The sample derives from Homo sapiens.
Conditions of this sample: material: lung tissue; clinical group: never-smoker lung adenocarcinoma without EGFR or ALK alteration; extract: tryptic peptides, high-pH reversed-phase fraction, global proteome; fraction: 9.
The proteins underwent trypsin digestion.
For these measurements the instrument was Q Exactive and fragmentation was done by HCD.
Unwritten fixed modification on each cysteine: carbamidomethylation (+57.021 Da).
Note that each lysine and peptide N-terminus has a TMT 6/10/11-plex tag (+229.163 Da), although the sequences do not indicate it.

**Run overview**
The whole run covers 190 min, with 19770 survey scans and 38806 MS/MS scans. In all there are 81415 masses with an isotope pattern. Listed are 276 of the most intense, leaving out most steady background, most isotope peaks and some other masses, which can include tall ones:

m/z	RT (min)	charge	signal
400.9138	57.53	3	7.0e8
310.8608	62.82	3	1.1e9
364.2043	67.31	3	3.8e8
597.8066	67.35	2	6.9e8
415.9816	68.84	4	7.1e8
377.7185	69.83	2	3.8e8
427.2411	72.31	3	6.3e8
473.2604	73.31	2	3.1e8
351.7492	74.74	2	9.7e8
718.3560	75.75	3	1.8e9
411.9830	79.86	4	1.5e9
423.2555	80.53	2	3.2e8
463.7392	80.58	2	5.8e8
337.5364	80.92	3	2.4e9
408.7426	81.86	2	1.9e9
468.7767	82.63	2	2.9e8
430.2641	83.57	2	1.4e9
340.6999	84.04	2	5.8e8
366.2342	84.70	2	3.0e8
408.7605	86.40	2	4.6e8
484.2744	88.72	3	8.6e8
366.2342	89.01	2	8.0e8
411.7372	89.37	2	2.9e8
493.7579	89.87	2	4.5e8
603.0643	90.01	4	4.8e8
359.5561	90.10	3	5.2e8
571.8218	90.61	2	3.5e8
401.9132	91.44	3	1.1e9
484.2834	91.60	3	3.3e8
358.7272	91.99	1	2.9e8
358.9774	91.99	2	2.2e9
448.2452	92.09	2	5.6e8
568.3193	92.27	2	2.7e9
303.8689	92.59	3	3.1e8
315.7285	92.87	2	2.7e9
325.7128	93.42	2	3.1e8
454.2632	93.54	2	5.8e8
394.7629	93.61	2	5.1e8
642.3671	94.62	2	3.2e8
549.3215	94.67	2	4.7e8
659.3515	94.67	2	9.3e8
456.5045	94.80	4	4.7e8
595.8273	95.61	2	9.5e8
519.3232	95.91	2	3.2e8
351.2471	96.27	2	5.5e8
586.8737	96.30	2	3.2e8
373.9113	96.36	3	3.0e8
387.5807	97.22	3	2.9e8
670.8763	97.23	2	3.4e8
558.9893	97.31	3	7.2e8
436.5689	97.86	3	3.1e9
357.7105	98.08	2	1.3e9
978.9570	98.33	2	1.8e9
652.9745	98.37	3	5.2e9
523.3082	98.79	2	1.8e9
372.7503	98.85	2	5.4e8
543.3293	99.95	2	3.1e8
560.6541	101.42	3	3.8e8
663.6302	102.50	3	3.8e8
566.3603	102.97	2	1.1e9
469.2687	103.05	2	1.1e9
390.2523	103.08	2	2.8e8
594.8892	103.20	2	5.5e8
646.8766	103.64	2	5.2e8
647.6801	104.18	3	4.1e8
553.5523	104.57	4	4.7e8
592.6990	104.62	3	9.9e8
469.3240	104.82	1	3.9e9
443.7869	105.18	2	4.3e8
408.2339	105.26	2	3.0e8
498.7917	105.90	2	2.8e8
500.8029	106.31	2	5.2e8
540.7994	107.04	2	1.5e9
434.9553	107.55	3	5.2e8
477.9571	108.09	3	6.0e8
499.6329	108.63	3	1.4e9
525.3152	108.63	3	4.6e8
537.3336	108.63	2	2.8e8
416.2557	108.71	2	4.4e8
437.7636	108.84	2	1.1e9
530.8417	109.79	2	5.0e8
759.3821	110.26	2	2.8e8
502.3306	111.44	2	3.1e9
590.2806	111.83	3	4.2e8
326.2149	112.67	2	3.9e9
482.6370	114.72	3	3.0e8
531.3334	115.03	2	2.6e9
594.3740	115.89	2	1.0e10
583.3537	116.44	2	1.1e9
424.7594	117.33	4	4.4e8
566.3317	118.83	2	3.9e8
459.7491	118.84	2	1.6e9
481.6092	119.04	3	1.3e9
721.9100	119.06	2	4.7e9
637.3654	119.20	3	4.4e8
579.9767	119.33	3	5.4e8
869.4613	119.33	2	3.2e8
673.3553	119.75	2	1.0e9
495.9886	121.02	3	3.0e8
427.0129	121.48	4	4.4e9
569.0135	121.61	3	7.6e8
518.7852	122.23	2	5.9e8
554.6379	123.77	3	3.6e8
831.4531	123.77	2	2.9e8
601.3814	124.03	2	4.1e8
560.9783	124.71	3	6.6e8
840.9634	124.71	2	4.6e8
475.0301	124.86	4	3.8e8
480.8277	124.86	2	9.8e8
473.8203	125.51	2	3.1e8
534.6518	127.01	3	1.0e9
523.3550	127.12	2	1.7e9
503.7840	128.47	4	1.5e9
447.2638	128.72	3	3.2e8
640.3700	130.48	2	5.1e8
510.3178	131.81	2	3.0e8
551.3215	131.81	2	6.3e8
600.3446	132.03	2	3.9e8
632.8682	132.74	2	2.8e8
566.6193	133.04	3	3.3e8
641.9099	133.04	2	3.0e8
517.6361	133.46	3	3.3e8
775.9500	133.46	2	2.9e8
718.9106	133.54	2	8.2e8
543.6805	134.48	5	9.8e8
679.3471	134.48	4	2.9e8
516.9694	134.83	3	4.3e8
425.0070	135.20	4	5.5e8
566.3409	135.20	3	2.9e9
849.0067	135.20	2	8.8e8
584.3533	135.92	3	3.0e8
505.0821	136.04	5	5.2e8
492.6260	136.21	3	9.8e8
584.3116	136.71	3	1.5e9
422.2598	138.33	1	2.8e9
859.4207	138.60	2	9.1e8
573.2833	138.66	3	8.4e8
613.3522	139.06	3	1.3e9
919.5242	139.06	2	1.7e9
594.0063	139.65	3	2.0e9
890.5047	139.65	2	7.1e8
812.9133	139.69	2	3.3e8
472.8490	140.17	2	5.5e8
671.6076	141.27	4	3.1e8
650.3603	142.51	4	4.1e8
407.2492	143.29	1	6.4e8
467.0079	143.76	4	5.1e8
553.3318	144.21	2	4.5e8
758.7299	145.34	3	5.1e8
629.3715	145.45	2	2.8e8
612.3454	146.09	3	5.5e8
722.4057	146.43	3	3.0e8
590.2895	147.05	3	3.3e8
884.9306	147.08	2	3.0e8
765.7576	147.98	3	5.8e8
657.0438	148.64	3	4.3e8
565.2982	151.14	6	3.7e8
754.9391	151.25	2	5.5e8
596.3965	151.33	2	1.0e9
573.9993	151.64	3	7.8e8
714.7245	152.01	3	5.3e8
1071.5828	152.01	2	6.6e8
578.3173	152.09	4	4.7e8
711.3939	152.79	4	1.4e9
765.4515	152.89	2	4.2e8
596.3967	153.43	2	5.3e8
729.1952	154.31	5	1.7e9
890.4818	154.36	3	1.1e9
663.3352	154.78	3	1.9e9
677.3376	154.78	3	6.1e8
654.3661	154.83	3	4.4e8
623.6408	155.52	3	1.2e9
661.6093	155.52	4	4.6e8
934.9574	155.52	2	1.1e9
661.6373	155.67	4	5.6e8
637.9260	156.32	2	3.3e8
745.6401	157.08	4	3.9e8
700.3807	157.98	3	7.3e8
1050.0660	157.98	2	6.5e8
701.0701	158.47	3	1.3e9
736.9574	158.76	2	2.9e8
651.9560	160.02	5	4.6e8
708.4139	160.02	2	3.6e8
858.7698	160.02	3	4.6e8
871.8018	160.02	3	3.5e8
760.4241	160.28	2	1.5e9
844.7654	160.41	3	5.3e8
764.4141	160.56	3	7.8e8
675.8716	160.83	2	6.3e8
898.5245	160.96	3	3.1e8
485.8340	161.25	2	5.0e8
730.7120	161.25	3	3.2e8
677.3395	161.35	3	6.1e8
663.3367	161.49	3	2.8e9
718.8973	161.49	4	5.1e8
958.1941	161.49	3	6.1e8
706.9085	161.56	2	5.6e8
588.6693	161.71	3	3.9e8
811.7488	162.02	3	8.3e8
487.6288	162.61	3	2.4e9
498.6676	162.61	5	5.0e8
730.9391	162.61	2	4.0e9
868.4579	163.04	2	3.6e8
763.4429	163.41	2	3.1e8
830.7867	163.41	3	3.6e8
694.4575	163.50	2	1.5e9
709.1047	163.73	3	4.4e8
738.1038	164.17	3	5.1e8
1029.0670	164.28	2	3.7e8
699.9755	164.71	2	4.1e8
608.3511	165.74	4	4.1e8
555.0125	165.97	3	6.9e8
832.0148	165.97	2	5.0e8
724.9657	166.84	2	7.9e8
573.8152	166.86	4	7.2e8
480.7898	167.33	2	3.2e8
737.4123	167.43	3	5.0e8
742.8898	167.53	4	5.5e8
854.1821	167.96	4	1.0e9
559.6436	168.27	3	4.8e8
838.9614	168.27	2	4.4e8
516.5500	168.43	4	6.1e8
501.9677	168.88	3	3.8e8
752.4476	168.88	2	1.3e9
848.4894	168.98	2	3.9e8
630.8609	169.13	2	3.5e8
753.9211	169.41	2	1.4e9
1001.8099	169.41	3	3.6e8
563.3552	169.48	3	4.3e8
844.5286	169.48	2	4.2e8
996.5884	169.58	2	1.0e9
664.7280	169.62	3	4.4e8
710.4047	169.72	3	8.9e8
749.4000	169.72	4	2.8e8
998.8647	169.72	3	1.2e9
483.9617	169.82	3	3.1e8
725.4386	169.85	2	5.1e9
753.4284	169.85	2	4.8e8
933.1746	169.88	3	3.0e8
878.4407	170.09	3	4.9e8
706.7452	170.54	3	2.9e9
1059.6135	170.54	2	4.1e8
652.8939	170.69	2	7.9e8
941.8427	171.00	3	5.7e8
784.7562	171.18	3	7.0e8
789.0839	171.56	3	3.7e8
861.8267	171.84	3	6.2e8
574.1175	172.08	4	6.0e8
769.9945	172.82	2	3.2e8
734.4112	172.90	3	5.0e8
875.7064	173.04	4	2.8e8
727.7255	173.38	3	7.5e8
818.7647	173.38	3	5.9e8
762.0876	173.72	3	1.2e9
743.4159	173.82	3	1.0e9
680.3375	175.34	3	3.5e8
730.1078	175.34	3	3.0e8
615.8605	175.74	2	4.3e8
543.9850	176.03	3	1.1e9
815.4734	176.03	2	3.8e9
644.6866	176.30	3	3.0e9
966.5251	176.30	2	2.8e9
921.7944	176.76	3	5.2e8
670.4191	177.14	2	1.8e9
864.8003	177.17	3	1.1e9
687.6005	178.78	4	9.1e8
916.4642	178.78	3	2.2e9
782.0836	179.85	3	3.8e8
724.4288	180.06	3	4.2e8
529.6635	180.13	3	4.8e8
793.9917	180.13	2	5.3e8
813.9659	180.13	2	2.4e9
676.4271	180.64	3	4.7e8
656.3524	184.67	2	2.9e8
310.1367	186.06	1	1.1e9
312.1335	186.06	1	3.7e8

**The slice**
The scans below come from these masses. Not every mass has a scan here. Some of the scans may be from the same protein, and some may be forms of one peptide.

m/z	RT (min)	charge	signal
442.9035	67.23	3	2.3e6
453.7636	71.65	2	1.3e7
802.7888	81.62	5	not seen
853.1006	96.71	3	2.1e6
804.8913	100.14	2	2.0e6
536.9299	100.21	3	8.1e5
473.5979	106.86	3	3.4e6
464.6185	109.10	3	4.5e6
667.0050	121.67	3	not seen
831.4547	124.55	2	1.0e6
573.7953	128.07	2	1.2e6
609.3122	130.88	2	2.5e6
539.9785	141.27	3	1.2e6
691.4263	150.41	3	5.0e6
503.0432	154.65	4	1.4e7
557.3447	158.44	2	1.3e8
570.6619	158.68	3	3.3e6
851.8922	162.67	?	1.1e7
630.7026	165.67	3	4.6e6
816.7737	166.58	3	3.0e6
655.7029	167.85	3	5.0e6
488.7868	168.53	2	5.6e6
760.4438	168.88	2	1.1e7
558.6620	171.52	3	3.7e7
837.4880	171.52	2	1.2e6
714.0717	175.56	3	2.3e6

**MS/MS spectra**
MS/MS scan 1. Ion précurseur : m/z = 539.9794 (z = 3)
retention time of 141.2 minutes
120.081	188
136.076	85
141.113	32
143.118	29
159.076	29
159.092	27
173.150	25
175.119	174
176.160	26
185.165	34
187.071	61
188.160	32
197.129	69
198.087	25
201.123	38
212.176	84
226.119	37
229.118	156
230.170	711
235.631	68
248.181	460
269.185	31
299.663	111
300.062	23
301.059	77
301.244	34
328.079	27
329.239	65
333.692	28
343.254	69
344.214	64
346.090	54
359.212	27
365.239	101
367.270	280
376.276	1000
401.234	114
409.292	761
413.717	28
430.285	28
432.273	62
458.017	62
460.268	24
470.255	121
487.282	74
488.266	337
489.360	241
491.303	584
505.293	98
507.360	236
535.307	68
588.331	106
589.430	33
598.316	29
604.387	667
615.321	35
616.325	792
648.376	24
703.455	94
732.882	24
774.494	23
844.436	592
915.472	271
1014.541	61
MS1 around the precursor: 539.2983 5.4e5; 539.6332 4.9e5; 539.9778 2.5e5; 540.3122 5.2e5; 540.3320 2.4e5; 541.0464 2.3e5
Fragment assignments: {"376.276": "y1", "491.303": "y2", "604.387": "y3", "703.455": "y4", "774.494": "y5", "344.214": "b1", "401.234": "b2", "488.266": "b3", "616.325": "b4", "844.436": "b6", "915.472": "b7", "1014.541": "b8", "470.255": "b3-H2O", "598.316": "b4-H2O", "460.268": "a3", "588.331": "a4", "159.076": "internal DA-CO", "187.071": "internal DA", "201.123": "internal ID-CO", "229.118": "internal ID", "230.170": "intact tag"}
Putative peptide: NGSQIDAVLDK - 0.99
Source protein: Intermembrane lipid transfer protein VPS13C (VPS13C, Q709C8)

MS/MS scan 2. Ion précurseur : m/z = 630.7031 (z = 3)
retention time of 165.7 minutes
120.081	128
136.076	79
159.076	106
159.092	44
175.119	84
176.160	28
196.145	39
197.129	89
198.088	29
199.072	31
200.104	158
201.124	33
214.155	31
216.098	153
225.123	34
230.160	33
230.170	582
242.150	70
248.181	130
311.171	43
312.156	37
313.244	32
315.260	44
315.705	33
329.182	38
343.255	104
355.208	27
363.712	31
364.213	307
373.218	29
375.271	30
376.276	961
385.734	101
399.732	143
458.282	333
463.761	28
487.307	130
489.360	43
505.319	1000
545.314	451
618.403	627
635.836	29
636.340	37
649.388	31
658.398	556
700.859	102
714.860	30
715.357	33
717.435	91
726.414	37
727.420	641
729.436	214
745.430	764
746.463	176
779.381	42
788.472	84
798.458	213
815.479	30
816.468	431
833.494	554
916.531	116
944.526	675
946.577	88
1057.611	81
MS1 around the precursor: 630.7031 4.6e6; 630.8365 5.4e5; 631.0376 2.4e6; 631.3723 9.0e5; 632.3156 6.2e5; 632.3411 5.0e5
Fragment assignments: {"376.276": "y1", "505.319": "y2", "618.403": "y3", "746.463": "y4", "833.494": "y5", "946.577": "y6", "343.255": "b1", "458.282": "b2", "545.314": "b3", "658.398": "b4", "745.430": "b5", "816.468": "b6", "944.526": "b7", "1057.611": "b8", "487.307": "y2-H2O", "729.436": "y4-NH3", "815.479": "y5-H2O", "727.420": "b5-H2O", "798.458": "b6-H2O", "315.260": "a1", "717.435": "a5", "788.472": "a6", "916.531": "a7", "159.076": "internal SA", "198.088": "internal SQ-H2O", "200.104": "internal AQ", "201.124": "internal SL", "214.155": "internal QL-CO", "216.098": "internal SQ", "242.150": "internal QL", "311.171": "internal QLS-H2O", "329.182": "internal QLS", "230.170": "intact tag"}
Putative peptide: IDSLSAQLSQLQ(+0.98)K - 0.99
Source protein: Prelamin-A/C (LMNA, P02545)

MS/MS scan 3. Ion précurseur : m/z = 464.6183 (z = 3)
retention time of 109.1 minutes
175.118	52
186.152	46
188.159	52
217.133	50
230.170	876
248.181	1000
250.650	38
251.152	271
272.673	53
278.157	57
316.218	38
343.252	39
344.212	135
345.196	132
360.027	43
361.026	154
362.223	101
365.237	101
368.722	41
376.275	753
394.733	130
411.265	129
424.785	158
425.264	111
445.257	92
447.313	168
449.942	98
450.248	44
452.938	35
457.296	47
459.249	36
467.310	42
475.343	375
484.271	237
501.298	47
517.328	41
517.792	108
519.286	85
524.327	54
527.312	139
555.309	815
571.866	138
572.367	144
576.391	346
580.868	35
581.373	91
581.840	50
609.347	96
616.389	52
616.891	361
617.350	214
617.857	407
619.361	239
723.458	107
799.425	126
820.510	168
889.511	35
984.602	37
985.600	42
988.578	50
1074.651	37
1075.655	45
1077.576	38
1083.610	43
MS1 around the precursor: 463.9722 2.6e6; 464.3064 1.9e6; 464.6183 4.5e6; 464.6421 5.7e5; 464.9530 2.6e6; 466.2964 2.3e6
Fragment assignments: {"376.275": "y1", "475.343": "y2", "576.391": "y3", "723.458": "y4", "820.510": "y5", "524.327": "y7++", "345.196": "b1", "501.298": "b2", "251.152": "b2++", "484.271": "b2-NH3", "555.309": "b3-NH3", "278.157": "b3-NH3++", "799.425": "b5-NH3", "450.248": "b6-H2O++", "230.170": "intact tag"}
Putative peptide: DRAPFTVK - 0.99
Source protein: Intermembrane lipid transfer protein VPS13C (VPS13C, Q709C8)

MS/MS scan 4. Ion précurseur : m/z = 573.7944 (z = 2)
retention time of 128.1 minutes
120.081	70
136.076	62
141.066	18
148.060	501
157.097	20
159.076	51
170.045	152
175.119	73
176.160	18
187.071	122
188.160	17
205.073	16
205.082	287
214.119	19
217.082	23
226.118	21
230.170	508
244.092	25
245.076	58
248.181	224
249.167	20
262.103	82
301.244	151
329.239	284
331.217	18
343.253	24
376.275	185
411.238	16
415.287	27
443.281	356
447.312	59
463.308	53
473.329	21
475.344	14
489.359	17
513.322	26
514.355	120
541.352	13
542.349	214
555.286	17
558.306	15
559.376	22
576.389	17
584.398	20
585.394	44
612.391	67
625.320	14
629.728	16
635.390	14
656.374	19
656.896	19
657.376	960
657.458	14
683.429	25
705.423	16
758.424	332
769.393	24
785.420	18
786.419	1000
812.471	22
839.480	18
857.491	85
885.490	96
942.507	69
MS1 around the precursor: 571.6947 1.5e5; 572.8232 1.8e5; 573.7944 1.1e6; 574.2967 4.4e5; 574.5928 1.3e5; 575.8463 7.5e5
Fragment assignments: {"148.060": "y1", "205.082": "y2", "262.103": "y3", "329.239": "b1", "443.281": "b2", "542.349": "b3", "657.376": "b4", "786.419": "b5", "885.490": "b6", "942.507": "b7", "187.071": "y2-H2O", "244.092": "y3-H2O", "769.393": "b5-NH3", "301.244": "a1", "415.287": "a2", "514.355": "a3", "758.424": "a5", "857.491": "a6", "157.097": "internal VG", "214.119": "internal NV", "217.082": "internal DE-CO", "245.076": "internal DE", "230.170": "intact tag"}
Putative peptide: VNVDEVGGE - 0.99
Source protein: Hemoglobin subunit beta (HBB, P68871) (or a close relative)

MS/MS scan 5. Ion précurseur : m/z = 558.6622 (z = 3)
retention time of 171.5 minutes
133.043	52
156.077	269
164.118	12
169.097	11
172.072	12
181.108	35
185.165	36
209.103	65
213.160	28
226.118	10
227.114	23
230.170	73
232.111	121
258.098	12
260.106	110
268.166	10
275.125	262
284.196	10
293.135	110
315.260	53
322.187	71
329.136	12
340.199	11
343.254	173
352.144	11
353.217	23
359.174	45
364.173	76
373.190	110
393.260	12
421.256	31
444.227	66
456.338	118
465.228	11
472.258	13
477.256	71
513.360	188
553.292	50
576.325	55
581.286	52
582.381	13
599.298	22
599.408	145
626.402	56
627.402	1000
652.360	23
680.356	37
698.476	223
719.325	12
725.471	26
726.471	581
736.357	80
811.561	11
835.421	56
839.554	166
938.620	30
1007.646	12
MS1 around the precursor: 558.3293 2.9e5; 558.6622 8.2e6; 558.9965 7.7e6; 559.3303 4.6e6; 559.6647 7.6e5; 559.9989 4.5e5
Fragment assignments: {"156.077": "y1", "293.135": "y2", "364.173": "y3", "477.256": "y4", "576.325": "y5", "736.357": "y6", "835.421": "y7", "343.254": "b1", "456.338": "b2", "513.360": "b3", "627.402": "b4", "726.471": "b5", "839.554": "b6", "938.620": "b7", "275.125": "y2-H2O", "315.260": "a1", "599.408": "a4", "698.476": "a5", "811.561": "a6", "172.072": "internal GN", "181.108": "internal AH-CO", "185.165": "internal VL-CO", "209.103": "internal AH", "213.160": "internal VL", "232.111": "internal VC-CO", "260.106": "internal VC", "284.196": "internal VLA", "322.187": "internal LAH", "359.174": "internal VCV", "373.190": "internal LVC", "421.256": "internal VLAH", "444.227": "internal CVLA", "472.258": "internal VLVC", "133.043": "C(cam) immonium", "230.170": "intact tag"}
Putative peptide: LLGNVLVCVLAHH - 0.99
Source protein: Hemoglobin subunit beta (HBB, P68871) (or a close relative)

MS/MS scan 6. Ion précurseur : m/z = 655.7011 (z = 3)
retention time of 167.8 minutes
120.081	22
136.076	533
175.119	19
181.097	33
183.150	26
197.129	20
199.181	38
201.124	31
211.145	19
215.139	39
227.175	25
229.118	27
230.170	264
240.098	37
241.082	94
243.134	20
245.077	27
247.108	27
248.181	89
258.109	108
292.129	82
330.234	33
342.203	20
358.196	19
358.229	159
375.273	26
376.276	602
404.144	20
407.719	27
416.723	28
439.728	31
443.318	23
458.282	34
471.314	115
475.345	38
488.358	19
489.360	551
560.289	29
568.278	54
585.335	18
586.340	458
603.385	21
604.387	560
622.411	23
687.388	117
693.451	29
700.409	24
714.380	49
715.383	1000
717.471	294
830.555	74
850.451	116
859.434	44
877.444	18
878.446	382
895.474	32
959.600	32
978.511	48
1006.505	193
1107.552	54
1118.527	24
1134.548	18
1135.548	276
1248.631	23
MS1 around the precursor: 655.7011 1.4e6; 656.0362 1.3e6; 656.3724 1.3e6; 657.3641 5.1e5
Fragment assignments: {"376.276": "y1", "489.360": "y2", "604.387": "y3", "717.471": "y4", "830.555": "y5", "959.600": "y6", "358.229": "b1", "471.314": "b2", "586.340": "b3", "715.383": "b4", "878.446": "b5", "1006.505": "b6", "1135.548": "b7", "1248.631": "b8", "1118.527": "b7-NH3", "330.234": "a1", "443.318": "a2", "687.388": "a4", "850.451": "a5", "978.511": "a6", "1107.552": "a7", "199.181": "internal LL-CO", "201.124": "internal LD-CO", "215.139": "internal EL-CO", "227.175": "internal LL", "229.118": "internal LD", "240.098": "internal QE-H2O", "243.134": "internal EL", "245.077": "internal DE", "258.109": "internal QE", "292.129": "internal YQ", "342.203": "internal LLD", "136.076": "Y immonium", "230.170": "intact tag"}
Putative peptide: QLDEYQELLDIK - 0.99
Source protein: Prelamin-A/C (LMNA, P02545)

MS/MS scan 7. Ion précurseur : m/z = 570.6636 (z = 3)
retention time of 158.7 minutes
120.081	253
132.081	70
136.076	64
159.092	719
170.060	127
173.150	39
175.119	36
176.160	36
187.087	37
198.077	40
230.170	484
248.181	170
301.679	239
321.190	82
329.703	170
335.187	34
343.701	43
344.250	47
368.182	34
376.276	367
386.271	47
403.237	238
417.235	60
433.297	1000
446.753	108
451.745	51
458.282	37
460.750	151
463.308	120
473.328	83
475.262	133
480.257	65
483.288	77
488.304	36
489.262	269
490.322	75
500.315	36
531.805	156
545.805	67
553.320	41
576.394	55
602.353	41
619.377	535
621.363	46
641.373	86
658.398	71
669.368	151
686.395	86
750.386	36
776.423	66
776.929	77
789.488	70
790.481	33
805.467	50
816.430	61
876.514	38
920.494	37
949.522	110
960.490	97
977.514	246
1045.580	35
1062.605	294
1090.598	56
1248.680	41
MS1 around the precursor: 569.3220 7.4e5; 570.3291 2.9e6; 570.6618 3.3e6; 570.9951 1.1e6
Fragment assignments: {"376.276": "y1", "433.297": "y2", "619.377": "y3", "789.488": "y5", "876.514": "y6", "386.271": "b1", "500.315": "b3", "686.395": "b4", "343.701": "b4++", "417.235": "b5++", "920.494": "b6", "460.750": "b6++", "977.514": "b7", "489.262": "b7++", "1090.598": "b8", "545.805": "b8++", "602.353": "y3-NH3", "301.679": "y3-NH3++", "1248.680": "y9-H2O", "483.288": "b3-NH3", "669.368": "b4-NH3", "335.187": "b4-NH3++", "816.430": "b5-NH3", "451.745": "b6-H2O++", "960.490": "b7-NH3", "480.257": "b7-H2O++", "658.398": "a4", "949.522": "a7", "1062.605": "a8", "120.081": "F immonium", "159.092": "W immonium", "230.170": "intact tag"}
Putative peptide: RGGWFSGLWGK with an M+1 precursor - 0.99
Source protein: Intermembrane lipid transfer protein VPS13C (VPS13C, Q709C8)

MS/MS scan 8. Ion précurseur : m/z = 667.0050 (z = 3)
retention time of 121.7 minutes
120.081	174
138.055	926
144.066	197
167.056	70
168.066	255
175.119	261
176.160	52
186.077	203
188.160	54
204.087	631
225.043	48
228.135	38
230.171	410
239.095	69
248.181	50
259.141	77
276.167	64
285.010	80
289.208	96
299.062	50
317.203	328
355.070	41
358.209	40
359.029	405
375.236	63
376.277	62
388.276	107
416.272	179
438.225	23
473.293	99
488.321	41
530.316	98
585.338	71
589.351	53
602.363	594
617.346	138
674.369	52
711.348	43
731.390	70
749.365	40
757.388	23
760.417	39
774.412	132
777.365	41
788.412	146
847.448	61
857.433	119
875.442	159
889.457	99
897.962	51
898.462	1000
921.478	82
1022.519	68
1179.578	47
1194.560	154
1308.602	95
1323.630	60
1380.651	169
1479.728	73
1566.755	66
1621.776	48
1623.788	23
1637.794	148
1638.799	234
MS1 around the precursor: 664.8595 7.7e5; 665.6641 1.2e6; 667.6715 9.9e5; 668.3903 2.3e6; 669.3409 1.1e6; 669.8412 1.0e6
Fragment assignments: {"175.119": "y1", "276.167": "y2", "375.236": "y3", "488.321": "y4", "602.363": "y5", "774.412": "y7", "921.478": "y8", "1179.578": "y12", "1323.630": "y14", "1380.651": "y15", "1479.728": "y16", "317.203": "b1", "416.272": "b2", "473.293": "b3", "530.316": "b4", "617.346": "b5", "674.369": "b6", "731.390": "b7", "788.412": "b8", "875.442": "b9", "1022.519": "b10", "1194.560": "b12", "1308.602": "b13", "259.141": "y2-NH3", "358.209": "y3-NH3", "585.338": "y5-NH3", "757.388": "y7-NH3", "857.433": "b9-H2O", "289.208": "a1", "388.276": "a2", "589.351": "a5", "760.417": "a8", "847.448": "a9", "138.055": "HexNAc fragment oxonium", "144.066": "HexNAc fragment oxonium", "168.066": "HexNAc-2H2O oxonium", "186.077": "HexNAc-H2O oxonium", "204.087": "HexNAc oxonium", "898.462": "Y0++", "228.135": "internal NL", "120.081": "F immonium", "230.171": "intact tag"}
Putative peptide: SVGGSGGGSFGDNLVTR plus O-linked sugar of composition HexNAc1 (+203.079 Da), site not determined - 0.90
Source protein: Prelamin-A/C (LMNA, P02545)

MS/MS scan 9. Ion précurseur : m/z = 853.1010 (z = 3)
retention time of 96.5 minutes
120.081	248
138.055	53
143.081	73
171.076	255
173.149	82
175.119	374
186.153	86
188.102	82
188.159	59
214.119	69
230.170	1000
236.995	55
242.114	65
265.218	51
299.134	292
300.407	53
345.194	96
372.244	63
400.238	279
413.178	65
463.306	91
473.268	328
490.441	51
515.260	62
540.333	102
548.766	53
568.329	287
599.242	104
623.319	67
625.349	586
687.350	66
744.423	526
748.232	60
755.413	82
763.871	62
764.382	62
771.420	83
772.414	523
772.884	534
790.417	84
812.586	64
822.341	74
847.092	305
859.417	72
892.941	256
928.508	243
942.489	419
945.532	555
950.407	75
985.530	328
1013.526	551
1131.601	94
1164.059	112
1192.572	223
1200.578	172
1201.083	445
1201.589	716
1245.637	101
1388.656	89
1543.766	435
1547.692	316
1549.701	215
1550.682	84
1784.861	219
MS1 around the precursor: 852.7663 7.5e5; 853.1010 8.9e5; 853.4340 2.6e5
Fragment assignments: -
Putative peptide: unassigned

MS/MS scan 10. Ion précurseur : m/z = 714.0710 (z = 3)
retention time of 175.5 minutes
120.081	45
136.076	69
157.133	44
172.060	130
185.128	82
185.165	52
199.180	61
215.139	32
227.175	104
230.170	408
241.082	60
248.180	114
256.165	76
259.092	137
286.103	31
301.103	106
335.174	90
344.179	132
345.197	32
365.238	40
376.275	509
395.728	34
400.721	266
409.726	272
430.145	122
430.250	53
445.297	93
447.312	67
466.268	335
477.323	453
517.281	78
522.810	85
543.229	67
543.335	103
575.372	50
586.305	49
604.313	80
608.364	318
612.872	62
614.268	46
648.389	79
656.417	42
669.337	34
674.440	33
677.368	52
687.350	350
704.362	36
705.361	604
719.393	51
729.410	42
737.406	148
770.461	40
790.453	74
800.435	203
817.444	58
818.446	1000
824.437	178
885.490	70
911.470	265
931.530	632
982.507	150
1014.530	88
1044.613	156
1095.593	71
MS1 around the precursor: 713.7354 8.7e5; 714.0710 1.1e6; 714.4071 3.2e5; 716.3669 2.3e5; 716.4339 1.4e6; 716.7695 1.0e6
Fragment assignments: {"376.275": "y1", "477.323": "y2", "608.364": "y3", "737.406": "y4", "824.437": "y5", "911.470": "y6", "982.507": "y7", "1095.593": "y8", "345.197": "b1", "517.281": "b3", "604.313": "b4", "705.361": "b5", "818.446": "b6", "931.530": "b7", "1044.613": "b8", "719.393": "y4-H2O", "586.305": "b4-H2O", "687.350": "b5-H2O", "800.435": "b6-H2O", "677.368": "a5", "790.453": "a6", "157.133": "internal LA-CO", "185.128": "internal LA", "199.180": "internal II-CO", "215.139": "internal TI", "227.175": "internal II", "230.170": "intact tag"}
Putative peptide: DTASTIILLASSEMTK with an M+1 precursor - 0.99
Source protein: Maestro heat-like repeat-containing protein family member 1 (MROH1, Q8NDA8)

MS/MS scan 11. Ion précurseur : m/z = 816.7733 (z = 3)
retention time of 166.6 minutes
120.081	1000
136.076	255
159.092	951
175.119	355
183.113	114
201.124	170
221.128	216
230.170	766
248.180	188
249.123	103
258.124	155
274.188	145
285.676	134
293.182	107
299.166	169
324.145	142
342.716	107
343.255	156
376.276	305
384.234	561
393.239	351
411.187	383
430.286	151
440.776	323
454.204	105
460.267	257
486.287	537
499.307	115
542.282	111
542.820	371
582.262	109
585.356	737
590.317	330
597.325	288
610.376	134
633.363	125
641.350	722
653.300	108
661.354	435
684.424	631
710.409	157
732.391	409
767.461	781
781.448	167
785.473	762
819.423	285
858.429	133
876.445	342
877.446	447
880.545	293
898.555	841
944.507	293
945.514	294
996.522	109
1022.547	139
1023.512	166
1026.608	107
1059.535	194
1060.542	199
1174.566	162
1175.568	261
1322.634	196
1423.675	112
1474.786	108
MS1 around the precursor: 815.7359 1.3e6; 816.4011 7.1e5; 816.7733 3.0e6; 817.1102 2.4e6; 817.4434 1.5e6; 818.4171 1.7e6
Fragment assignments: {"641.350": "y6", "486.287": "b3", "585.356": "b4", "684.424": "b5", "785.473": "b6", "898.555": "b7", "767.461": "b6-H2O", "880.545": "b7-H2O", "944.507": "b18-NH3++", "411.187": "internal PPTD", "159.092": "W immonium", "230.170": "intact tag"}
Putative peptide: AGQVVTIWAAGAGATHSPPTDLV - 0.90
Source protein: Prelamin-A/C (LMNA, P02545)

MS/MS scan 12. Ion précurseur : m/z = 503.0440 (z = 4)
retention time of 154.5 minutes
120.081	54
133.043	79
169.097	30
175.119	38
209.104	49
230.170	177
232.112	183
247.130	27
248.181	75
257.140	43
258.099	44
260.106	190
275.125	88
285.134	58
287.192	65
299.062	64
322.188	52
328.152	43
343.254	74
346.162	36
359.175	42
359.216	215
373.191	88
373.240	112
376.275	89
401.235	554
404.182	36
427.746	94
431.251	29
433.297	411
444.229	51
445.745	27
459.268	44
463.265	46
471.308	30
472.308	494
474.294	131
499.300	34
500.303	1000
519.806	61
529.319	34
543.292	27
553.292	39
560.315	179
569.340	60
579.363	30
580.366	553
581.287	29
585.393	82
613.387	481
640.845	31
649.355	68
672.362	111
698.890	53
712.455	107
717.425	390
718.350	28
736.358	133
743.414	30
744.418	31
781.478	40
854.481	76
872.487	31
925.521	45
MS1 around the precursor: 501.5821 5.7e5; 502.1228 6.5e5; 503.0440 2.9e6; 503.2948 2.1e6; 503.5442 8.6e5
Fragment assignments: {"376.275": "y1", "433.297": "y2", "580.366": "y3", "717.425": "y4", "359.216": "y4++", "854.481": "y5", "427.746": "y5++", "925.521": "y6", "463.265": "y6++", "519.806": "y7++", "569.340": "y8++", "649.355": "y9++", "698.890": "y10++", "287.192": "b1", "401.235": "b2", "500.303": "b3", "613.387": "b4", "712.455": "b5", "872.487": "b6", "640.845": "y9-NH3++", "373.240": "a2", "472.308": "a3", "585.393": "a4", "209.104": "internal AH", "232.112": "internal VC-CO", "247.130": "internal HH-CO", "257.140": "internal HF-CO", "260.106": "internal VC", "275.125": "internal HH", "285.134": "internal HF", "322.188": "internal LAH", "346.162": "internal AHH", "359.175": "internal VCV", "373.191": "internal LVC", "444.229": "internal CVLA", "120.081": "F immonium", "133.043": "C(cam) immonium", "230.170": "intact tag"}
Putative peptide: GNVLVCVLAHHFGK - 0.99
Source protein: Hemoglobin subunit beta (HBB, P68871) (or a close relative)

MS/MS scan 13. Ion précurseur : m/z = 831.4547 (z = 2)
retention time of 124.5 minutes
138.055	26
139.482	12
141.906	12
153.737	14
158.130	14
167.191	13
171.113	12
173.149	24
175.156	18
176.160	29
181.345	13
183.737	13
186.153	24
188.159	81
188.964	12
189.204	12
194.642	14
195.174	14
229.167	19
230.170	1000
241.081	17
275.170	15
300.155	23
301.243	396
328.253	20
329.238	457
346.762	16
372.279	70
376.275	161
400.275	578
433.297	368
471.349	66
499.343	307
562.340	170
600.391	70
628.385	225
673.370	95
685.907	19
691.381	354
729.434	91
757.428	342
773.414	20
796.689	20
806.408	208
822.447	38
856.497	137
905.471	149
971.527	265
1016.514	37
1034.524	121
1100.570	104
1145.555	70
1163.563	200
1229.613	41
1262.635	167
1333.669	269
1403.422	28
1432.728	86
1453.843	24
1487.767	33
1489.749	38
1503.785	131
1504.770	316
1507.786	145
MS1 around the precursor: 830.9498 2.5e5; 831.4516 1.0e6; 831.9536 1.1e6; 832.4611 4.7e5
Fragment assignments: {"376.275": "y1", "433.297": "y2", "562.340": "y3", "691.381": "y4", "806.408": "y5", "905.471": "y6", "1034.524": "y7", "1163.563": "y8", "1262.635": "y9", "1333.669": "y10", "329.238": "b1", "400.275": "b2", "499.343": "b3", "628.385": "b4", "757.428": "b5", "856.497": "b6", "971.527": "b7", "1100.570": "b8", "1229.613": "b9", "673.370": "y4-H2O", "1016.514": "y7-H2O", "1145.555": "y8-H2O", "301.243": "a1", "372.279": "a2", "471.349": "a3", "600.391": "a4", "729.434": "a5", "822.447": "precursor-H2O++", "171.113": "internal AV", "300.155": "internal AVE", "230.170": "intact tag"}
Putative peptide: VAVEEVDEEGK - 0.99
Source protein: Prelamin-A/C (LMNA, P02545)

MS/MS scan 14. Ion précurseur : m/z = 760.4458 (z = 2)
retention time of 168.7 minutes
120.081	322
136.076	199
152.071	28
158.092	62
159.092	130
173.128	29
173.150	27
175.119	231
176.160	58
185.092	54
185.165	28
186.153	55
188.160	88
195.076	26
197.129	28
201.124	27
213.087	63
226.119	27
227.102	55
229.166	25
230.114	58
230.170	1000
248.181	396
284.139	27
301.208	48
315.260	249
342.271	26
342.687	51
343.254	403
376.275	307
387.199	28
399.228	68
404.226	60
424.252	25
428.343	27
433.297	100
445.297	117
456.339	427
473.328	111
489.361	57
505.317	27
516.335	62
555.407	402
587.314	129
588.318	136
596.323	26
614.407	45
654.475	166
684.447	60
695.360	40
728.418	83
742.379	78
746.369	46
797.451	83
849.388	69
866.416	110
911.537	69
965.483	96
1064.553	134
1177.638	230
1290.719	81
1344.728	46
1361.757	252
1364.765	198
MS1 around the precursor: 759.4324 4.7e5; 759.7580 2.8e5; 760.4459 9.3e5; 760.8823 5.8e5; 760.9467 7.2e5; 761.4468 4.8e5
Fragment assignments: {"175.119": "y1", "404.226": "y3", "866.416": "y6", "965.483": "y7", "1064.553": "y8", "1177.638": "y9", "343.254": "b1", "456.339": "b2", "555.407": "b3", "654.475": "b4", "158.092": "y1-NH3", "387.199": "y3-NH3", "849.388": "y6-NH3", "315.260": "a1", "428.343": "a2", "136.076": "Y immonium", "159.092": "W immonium", "230.170": "intact tag"}
Putative peptide: LLVVYPW(+15.99)TQR - 0.40; else LLVVYP(+15.99)WTQR - 0.35
The site of the modification is ambiguous.
Source protein: Hemoglobin subunit beta (HBB, P68871) (or a close relative), if the peptide is right

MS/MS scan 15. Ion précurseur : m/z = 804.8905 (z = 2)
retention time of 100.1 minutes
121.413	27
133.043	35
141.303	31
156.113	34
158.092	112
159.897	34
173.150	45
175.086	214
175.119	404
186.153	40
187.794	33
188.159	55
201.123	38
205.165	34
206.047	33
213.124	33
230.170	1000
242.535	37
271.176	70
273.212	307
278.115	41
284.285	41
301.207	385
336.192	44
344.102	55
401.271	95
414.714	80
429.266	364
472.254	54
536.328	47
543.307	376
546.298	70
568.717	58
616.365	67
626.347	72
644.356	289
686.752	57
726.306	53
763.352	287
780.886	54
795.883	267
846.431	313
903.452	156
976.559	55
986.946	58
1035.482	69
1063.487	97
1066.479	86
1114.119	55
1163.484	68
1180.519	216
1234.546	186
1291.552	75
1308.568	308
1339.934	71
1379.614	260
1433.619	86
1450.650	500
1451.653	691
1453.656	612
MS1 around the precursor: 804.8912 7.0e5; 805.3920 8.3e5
Fragment assignments: {"175.119": "y1", "546.298": "y5", "763.352": "y7", "1066.479": "y9", "1180.519": "y10", "1308.568": "y11", "301.207": "b1", "429.266": "b2", "543.307": "b3", "644.356": "b4", "846.431": "b5", "903.452": "b6", "1063.487": "b7", "1234.546": "b9", "158.092": "y1-NH3", "271.176": "y2-NH3", "472.254": "y4-NH3", "1163.484": "y10-NH3", "1291.552": "y11-NH3", "626.347": "b4-H2O", "273.212": "a1", "401.271": "a2", "616.365": "a4", "1035.482": "a7", "795.883": "precursor-H2O++", "201.123": "internal SL", "133.043": "C(cam) immonium", "230.170": "intact tag"}
Putative peptide: AQNTW(+15.99)GCGNSLR - 0.90
Source protein: Prelamin-A/C (LMNA, P02545)

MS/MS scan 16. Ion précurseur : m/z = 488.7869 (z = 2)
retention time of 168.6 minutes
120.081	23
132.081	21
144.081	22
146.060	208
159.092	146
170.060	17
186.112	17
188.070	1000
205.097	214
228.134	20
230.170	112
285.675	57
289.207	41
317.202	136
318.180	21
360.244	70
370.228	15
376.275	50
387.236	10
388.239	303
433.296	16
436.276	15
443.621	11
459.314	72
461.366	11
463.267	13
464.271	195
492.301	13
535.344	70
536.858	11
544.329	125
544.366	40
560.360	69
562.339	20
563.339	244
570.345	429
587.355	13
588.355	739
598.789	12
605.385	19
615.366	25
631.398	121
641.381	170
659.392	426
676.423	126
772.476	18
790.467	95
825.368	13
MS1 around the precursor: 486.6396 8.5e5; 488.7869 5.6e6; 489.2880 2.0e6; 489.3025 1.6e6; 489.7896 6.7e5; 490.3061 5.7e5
Fragment assignments: {"205.097": "y1", "318.180": "y2", "317.202": "b1", "388.239": "b2", "588.355": "b4", "659.392": "b5", "772.476": "b6", "370.228": "b2-H2O", "570.345": "b4-H2O", "641.381": "b5-H2O", "289.207": "a1", "360.244": "a2", "459.314": "a3", "560.360": "a4", "631.398": "a5", "159.092": "W immonium", "230.170": "intact tag"}
Putative peptide: SAVTALW - 0.95
Source protein: Hemoglobin subunit beta (HBB, P68871) (or a close relative)

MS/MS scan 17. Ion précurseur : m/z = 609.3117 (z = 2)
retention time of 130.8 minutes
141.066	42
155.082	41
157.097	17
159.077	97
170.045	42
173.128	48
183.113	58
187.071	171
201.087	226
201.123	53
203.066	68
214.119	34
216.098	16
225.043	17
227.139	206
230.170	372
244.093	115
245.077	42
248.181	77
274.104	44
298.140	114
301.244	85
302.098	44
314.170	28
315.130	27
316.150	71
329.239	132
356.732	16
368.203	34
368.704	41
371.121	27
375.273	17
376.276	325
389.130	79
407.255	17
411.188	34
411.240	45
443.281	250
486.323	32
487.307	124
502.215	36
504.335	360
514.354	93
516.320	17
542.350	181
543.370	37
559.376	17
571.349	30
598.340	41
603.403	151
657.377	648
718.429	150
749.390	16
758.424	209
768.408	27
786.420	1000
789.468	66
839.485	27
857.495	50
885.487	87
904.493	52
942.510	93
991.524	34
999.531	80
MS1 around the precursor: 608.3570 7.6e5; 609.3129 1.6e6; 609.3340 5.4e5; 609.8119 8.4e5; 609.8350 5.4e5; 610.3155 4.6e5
Relative to scan 4, the neutral mass is about 71.03 Da heavier. Recurring here: scan 4's b1, b2, b3, b4, b5, b6 and b7.
Fragment assignments: {"329.239": "b1", "443.281": "b2", "542.350": "b3", "657.377": "b4", "786.420": "b5", "885.487": "b6", "942.510": "b7", "999.531": "b8", "201.087": "y2-H2O", "315.130": "y4-H2O", "768.408": "b5-H2O", "301.244": "a1", "514.354": "a3", "758.424": "a5", "857.495": "a6", "157.097": "internal VG", "159.077": "internal GE-CO", "187.071": "internal GE", "214.119": "internal NV", "244.093": "internal GGE", "245.077": "internal DE", "230.170": "intact tag"}
Putative peptide: VNVDEVGGEA - 0.99
Source protein: Hemoglobin subunit beta (HBB, P68871) (or a close relative)

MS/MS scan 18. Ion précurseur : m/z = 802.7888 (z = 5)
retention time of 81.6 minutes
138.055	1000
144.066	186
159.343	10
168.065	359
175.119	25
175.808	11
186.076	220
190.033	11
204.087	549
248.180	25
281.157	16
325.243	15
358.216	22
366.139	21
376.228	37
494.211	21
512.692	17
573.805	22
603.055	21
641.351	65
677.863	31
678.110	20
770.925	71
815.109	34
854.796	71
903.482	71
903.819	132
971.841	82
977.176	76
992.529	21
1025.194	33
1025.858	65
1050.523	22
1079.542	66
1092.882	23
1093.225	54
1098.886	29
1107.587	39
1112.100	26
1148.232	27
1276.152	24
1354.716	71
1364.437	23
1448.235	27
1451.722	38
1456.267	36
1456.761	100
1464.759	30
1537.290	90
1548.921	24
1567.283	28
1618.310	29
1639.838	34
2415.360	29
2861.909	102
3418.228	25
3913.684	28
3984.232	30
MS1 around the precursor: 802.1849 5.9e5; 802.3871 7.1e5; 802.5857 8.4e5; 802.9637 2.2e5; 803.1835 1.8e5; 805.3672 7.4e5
Fragment assignments: -
Putative peptide: no reliable match

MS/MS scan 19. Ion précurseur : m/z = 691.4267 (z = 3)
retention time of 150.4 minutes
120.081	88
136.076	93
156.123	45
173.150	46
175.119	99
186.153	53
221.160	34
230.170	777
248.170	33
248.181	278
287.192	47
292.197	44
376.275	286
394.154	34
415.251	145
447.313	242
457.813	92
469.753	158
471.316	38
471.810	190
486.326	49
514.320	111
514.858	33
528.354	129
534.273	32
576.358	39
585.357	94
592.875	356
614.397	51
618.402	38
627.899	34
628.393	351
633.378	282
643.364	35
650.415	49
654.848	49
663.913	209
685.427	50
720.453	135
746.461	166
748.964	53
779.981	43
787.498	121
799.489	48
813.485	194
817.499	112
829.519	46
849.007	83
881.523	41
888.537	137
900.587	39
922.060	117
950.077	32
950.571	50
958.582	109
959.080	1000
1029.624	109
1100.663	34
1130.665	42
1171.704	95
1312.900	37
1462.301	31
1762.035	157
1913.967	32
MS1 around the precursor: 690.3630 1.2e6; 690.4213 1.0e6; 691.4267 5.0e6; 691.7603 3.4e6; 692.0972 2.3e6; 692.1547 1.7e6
Fragment assignments: {"376.275": "y1", "447.313": "y2", "576.358": "y3", "633.378": "y4", "746.461": "y5", "817.499": "y6", "888.537": "y7", "1130.665": "y9", "779.981": "y11++", "829.519": "y12++", "287.192": "b1", "415.251": "b2", "514.320": "b3", "585.357": "b4", "471.810": "b5++", "528.354": "b6++", "592.875": "b7++", "628.393": "b8++", "663.913": "b9++", "720.453": "b10++", "748.964": "b11++", "813.485": "b12++", "849.007": "b13++", "799.489": "y6-H2O", "486.326": "a3", "685.427": "precursor-H2O+++", "230.170": "intact tag"}
Putative peptide: GQVAKLEAALGEAK - 0.99
Source protein: Prelamin-A/C (LMNA, P02545)

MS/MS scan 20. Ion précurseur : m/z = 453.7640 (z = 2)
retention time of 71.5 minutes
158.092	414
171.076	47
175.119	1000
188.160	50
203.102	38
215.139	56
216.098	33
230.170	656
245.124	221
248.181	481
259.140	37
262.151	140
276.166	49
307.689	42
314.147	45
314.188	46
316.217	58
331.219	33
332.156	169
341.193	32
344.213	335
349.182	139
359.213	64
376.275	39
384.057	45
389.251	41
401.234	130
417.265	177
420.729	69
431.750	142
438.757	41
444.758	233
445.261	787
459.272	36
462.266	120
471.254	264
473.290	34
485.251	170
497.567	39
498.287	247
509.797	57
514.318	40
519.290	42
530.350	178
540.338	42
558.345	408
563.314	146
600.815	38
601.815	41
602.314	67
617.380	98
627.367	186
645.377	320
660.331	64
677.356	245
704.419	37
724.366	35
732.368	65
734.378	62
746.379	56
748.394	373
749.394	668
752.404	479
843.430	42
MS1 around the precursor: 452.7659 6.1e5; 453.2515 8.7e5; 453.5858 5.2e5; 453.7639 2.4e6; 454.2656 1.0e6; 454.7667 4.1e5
Fragment assignments: -
Putative peptide: none found

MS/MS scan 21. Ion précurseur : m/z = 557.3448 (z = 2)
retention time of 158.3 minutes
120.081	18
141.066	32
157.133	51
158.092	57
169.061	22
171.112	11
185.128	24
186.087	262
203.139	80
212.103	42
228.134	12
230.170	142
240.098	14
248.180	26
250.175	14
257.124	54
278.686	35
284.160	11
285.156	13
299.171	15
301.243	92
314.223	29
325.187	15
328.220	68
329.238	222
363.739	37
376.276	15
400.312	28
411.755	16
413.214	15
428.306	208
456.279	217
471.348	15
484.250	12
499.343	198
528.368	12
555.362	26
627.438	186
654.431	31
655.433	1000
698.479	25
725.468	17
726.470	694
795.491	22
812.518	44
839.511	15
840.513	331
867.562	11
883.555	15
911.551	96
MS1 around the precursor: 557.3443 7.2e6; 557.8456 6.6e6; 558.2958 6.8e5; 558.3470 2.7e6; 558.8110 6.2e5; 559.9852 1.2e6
Fragment assignments: {"203.139": "y2", "329.238": "b1", "428.306": "b2", "499.343": "b3", "655.433": "b5", "726.470": "b6", "840.513": "b7", "911.551": "b8", "185.128": "y2-H2O", "301.243": "a1", "400.312": "a2", "471.348": "a3", "627.438": "a5", "698.479": "a6", "812.518": "a7", "883.555": "a8", "158.092": "internal AN-CO", "171.112": "internal VA", "186.087": "internal AN", "228.134": "internal VAG", "257.124": "internal ANA", "285.156": "internal VAN", "299.171": "internal NAL", "230.170": "intact tag"}
Putative peptide: VVAGVANALA - 0.99
Source protein: Hemoglobin subunit beta (HBB, P68871) (or a close relative)

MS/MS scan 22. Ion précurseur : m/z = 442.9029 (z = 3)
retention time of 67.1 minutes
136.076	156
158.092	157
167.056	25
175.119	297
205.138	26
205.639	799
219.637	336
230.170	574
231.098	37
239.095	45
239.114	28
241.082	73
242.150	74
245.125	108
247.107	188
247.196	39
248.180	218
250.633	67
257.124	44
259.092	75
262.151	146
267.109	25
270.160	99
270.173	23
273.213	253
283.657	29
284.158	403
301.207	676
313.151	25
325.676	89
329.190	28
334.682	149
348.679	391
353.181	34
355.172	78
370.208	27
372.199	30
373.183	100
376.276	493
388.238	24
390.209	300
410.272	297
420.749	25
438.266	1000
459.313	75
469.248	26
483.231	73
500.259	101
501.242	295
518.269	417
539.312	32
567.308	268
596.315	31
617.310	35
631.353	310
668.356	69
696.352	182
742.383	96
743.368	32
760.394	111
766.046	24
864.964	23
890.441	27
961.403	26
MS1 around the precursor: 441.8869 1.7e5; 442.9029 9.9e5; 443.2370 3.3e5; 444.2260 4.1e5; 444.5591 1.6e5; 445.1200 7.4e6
Fragment assignments: {"175.119": "y1", "262.151": "y2", "390.209": "y3", "518.269": "y4", "631.353": "y5", "760.394": "y6", "301.207": "b1", "438.266": "b2", "219.637": "b2++", "567.308": "b3", "284.158": "b3++", "696.352": "b4", "348.679": "b4++", "469.248": "b6++", "158.092": "y1-NH3", "245.125": "y2-NH3", "372.199": "y3-H2O", "373.183": "y3-NH3", "500.259": "y4-H2O", "501.242": "y4-NH3", "250.633": "y4-H2O++", "742.383": "y6-H2O", "743.368": "y6-NH3", "273.213": "a1", "410.272": "a2", "539.312": "a3", "668.356": "a4", "231.098": "internal EE-CO", "239.114": "internal HE-CO", "241.082": "internal EE-H2O", "242.150": "internal LQ", "257.124": "internal QQ", "259.092": "internal EE", "267.109": "internal HE", "370.208": "internal LQQ", "230.170": "intact tag"}
Putative peptide: AHEELQQSR - 0.99
Source protein: Prelamin-A/C (LMNA, P02545)

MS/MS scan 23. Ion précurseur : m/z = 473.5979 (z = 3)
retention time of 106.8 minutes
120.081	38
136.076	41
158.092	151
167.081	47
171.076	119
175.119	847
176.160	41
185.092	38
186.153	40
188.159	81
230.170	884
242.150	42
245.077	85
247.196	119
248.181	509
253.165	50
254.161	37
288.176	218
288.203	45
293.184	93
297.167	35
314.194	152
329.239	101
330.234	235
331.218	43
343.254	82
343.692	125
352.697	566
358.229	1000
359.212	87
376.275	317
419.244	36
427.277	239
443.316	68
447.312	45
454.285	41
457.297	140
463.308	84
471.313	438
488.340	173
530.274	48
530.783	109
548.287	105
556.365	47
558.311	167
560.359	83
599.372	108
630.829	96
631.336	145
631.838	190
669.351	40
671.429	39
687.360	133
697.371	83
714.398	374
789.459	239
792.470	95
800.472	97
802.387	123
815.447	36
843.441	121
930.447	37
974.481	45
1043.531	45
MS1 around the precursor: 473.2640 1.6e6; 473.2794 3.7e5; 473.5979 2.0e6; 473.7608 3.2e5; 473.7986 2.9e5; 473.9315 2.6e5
Fragment assignments: {"175.119": "y1", "331.218": "y2", "288.176": "y4++", "352.697": "y5++", "530.783": "y8++", "358.229": "b1", "471.313": "b2", "599.372": "b3", "714.398": "b4", "843.441": "b5", "974.481": "b6", "158.092": "y1-NH3", "314.194": "y2-NH3", "427.277": "y3-NH3", "687.360": "y5-NH3", "343.692": "y5-H2O++", "802.387": "y6-NH3", "930.447": "y7-NH3", "1043.531": "y8-NH3", "454.285": "b2-NH3", "697.371": "b4-NH3", "330.234": "a1", "443.316": "a2", "815.447": "a5", "242.150": "internal LQ", "245.077": "internal DE", "530.274": "internal EMLR", "230.170": "intact tag"}
Putative peptide: QLQDEMLRR with an M+1 precursor - 0.99
Source protein: Prelamin-A/C (LMNA, P02545)

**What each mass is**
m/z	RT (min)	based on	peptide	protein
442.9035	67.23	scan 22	AHEELQQSR	LMNA
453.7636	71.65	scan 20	unlabelled	-
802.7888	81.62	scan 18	unlabelled	-
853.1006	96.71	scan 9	unlabelled	-
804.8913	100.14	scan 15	AQNTW(+15.99)GCGNSLR	LMNA
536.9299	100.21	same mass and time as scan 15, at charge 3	AQNTW(+15.99)GCGNSLR	LMNA
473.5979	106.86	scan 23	QLQDEMLRR with an M+1 precursor	LMNA
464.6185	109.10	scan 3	DRAPFTVK	VPS13C
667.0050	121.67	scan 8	SVGGSGGGSFGDNLVTR + O-linked sugar of composition HexNAc1 (+203.079 Da) (site open)	LMNA
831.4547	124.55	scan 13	VAVEEVDEEGK	LMNA
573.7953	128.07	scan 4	VNVDEVGGE	HBB (or a close relative)
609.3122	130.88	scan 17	VNVDEVGGEA	HBB (or a close relative)
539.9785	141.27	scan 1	NGSQIDAVLDK	VPS13C
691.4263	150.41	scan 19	GQVAKLEAALGEAK	LMNA
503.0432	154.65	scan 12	GNVLVCVLAHHFGK	HBB (or a close relative)
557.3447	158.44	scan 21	VVAGVANALA	HBB (or a close relative)
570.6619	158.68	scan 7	RGGWFSGLWGK with an M+1 precursor	VPS13C
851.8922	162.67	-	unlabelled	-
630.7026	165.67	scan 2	IDSLSAQLSQLQ(+0.98)K	LMNA
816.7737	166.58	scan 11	AGQVVTIWAAGAGATHSPPTDLV	LMNA
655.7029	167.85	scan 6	QLDEYQELLDIK	LMNA
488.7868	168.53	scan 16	SAVTALW	HBB (or a close relative)
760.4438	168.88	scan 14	LLVVYPW(+15.99)TQR (only a guess)	HBB (or a close relative), if the peptide is right
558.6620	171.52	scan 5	LLGNVLVCVLAHH	HBB (or a close relative)
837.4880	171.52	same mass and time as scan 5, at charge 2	LLGNVLVCVLAHH	HBB (or a close relative)
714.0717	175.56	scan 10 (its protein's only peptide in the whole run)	DTASTIILLASSEMTK with an M+1 precursor	MROH1 (rests on one peptide)

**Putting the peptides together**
- Scans 1, 3 and 7: 3 peptides of Intermembrane lipid transfer protein VPS13C (VPS13C, Q709C8). These scans cover residues 470-480, 2037-2047 and 2420-2427 of its 3753 residues.
- Scans 2, 6, 8, 11, 13, 15, 19, 22 and 23: 9 peptides of Prelamin-A/C (LMNA, P02545). These scans cover residues 167-180, 182-190, 288-296, 299-311, 355-366, 440-450, 491-513, 516-527 and 628-644 of its 664 residues.
- Scans 4, 5, 12, 16, 17 and 21: 6 peptides of Hemoglobin subunit beta (HBB, P68871). These scans cover residues 10-16, 19-28, 106-121 and 134-143 of its 147 residues. 1 of the peptides could also come from a close relative. Scan 14 may belong here too.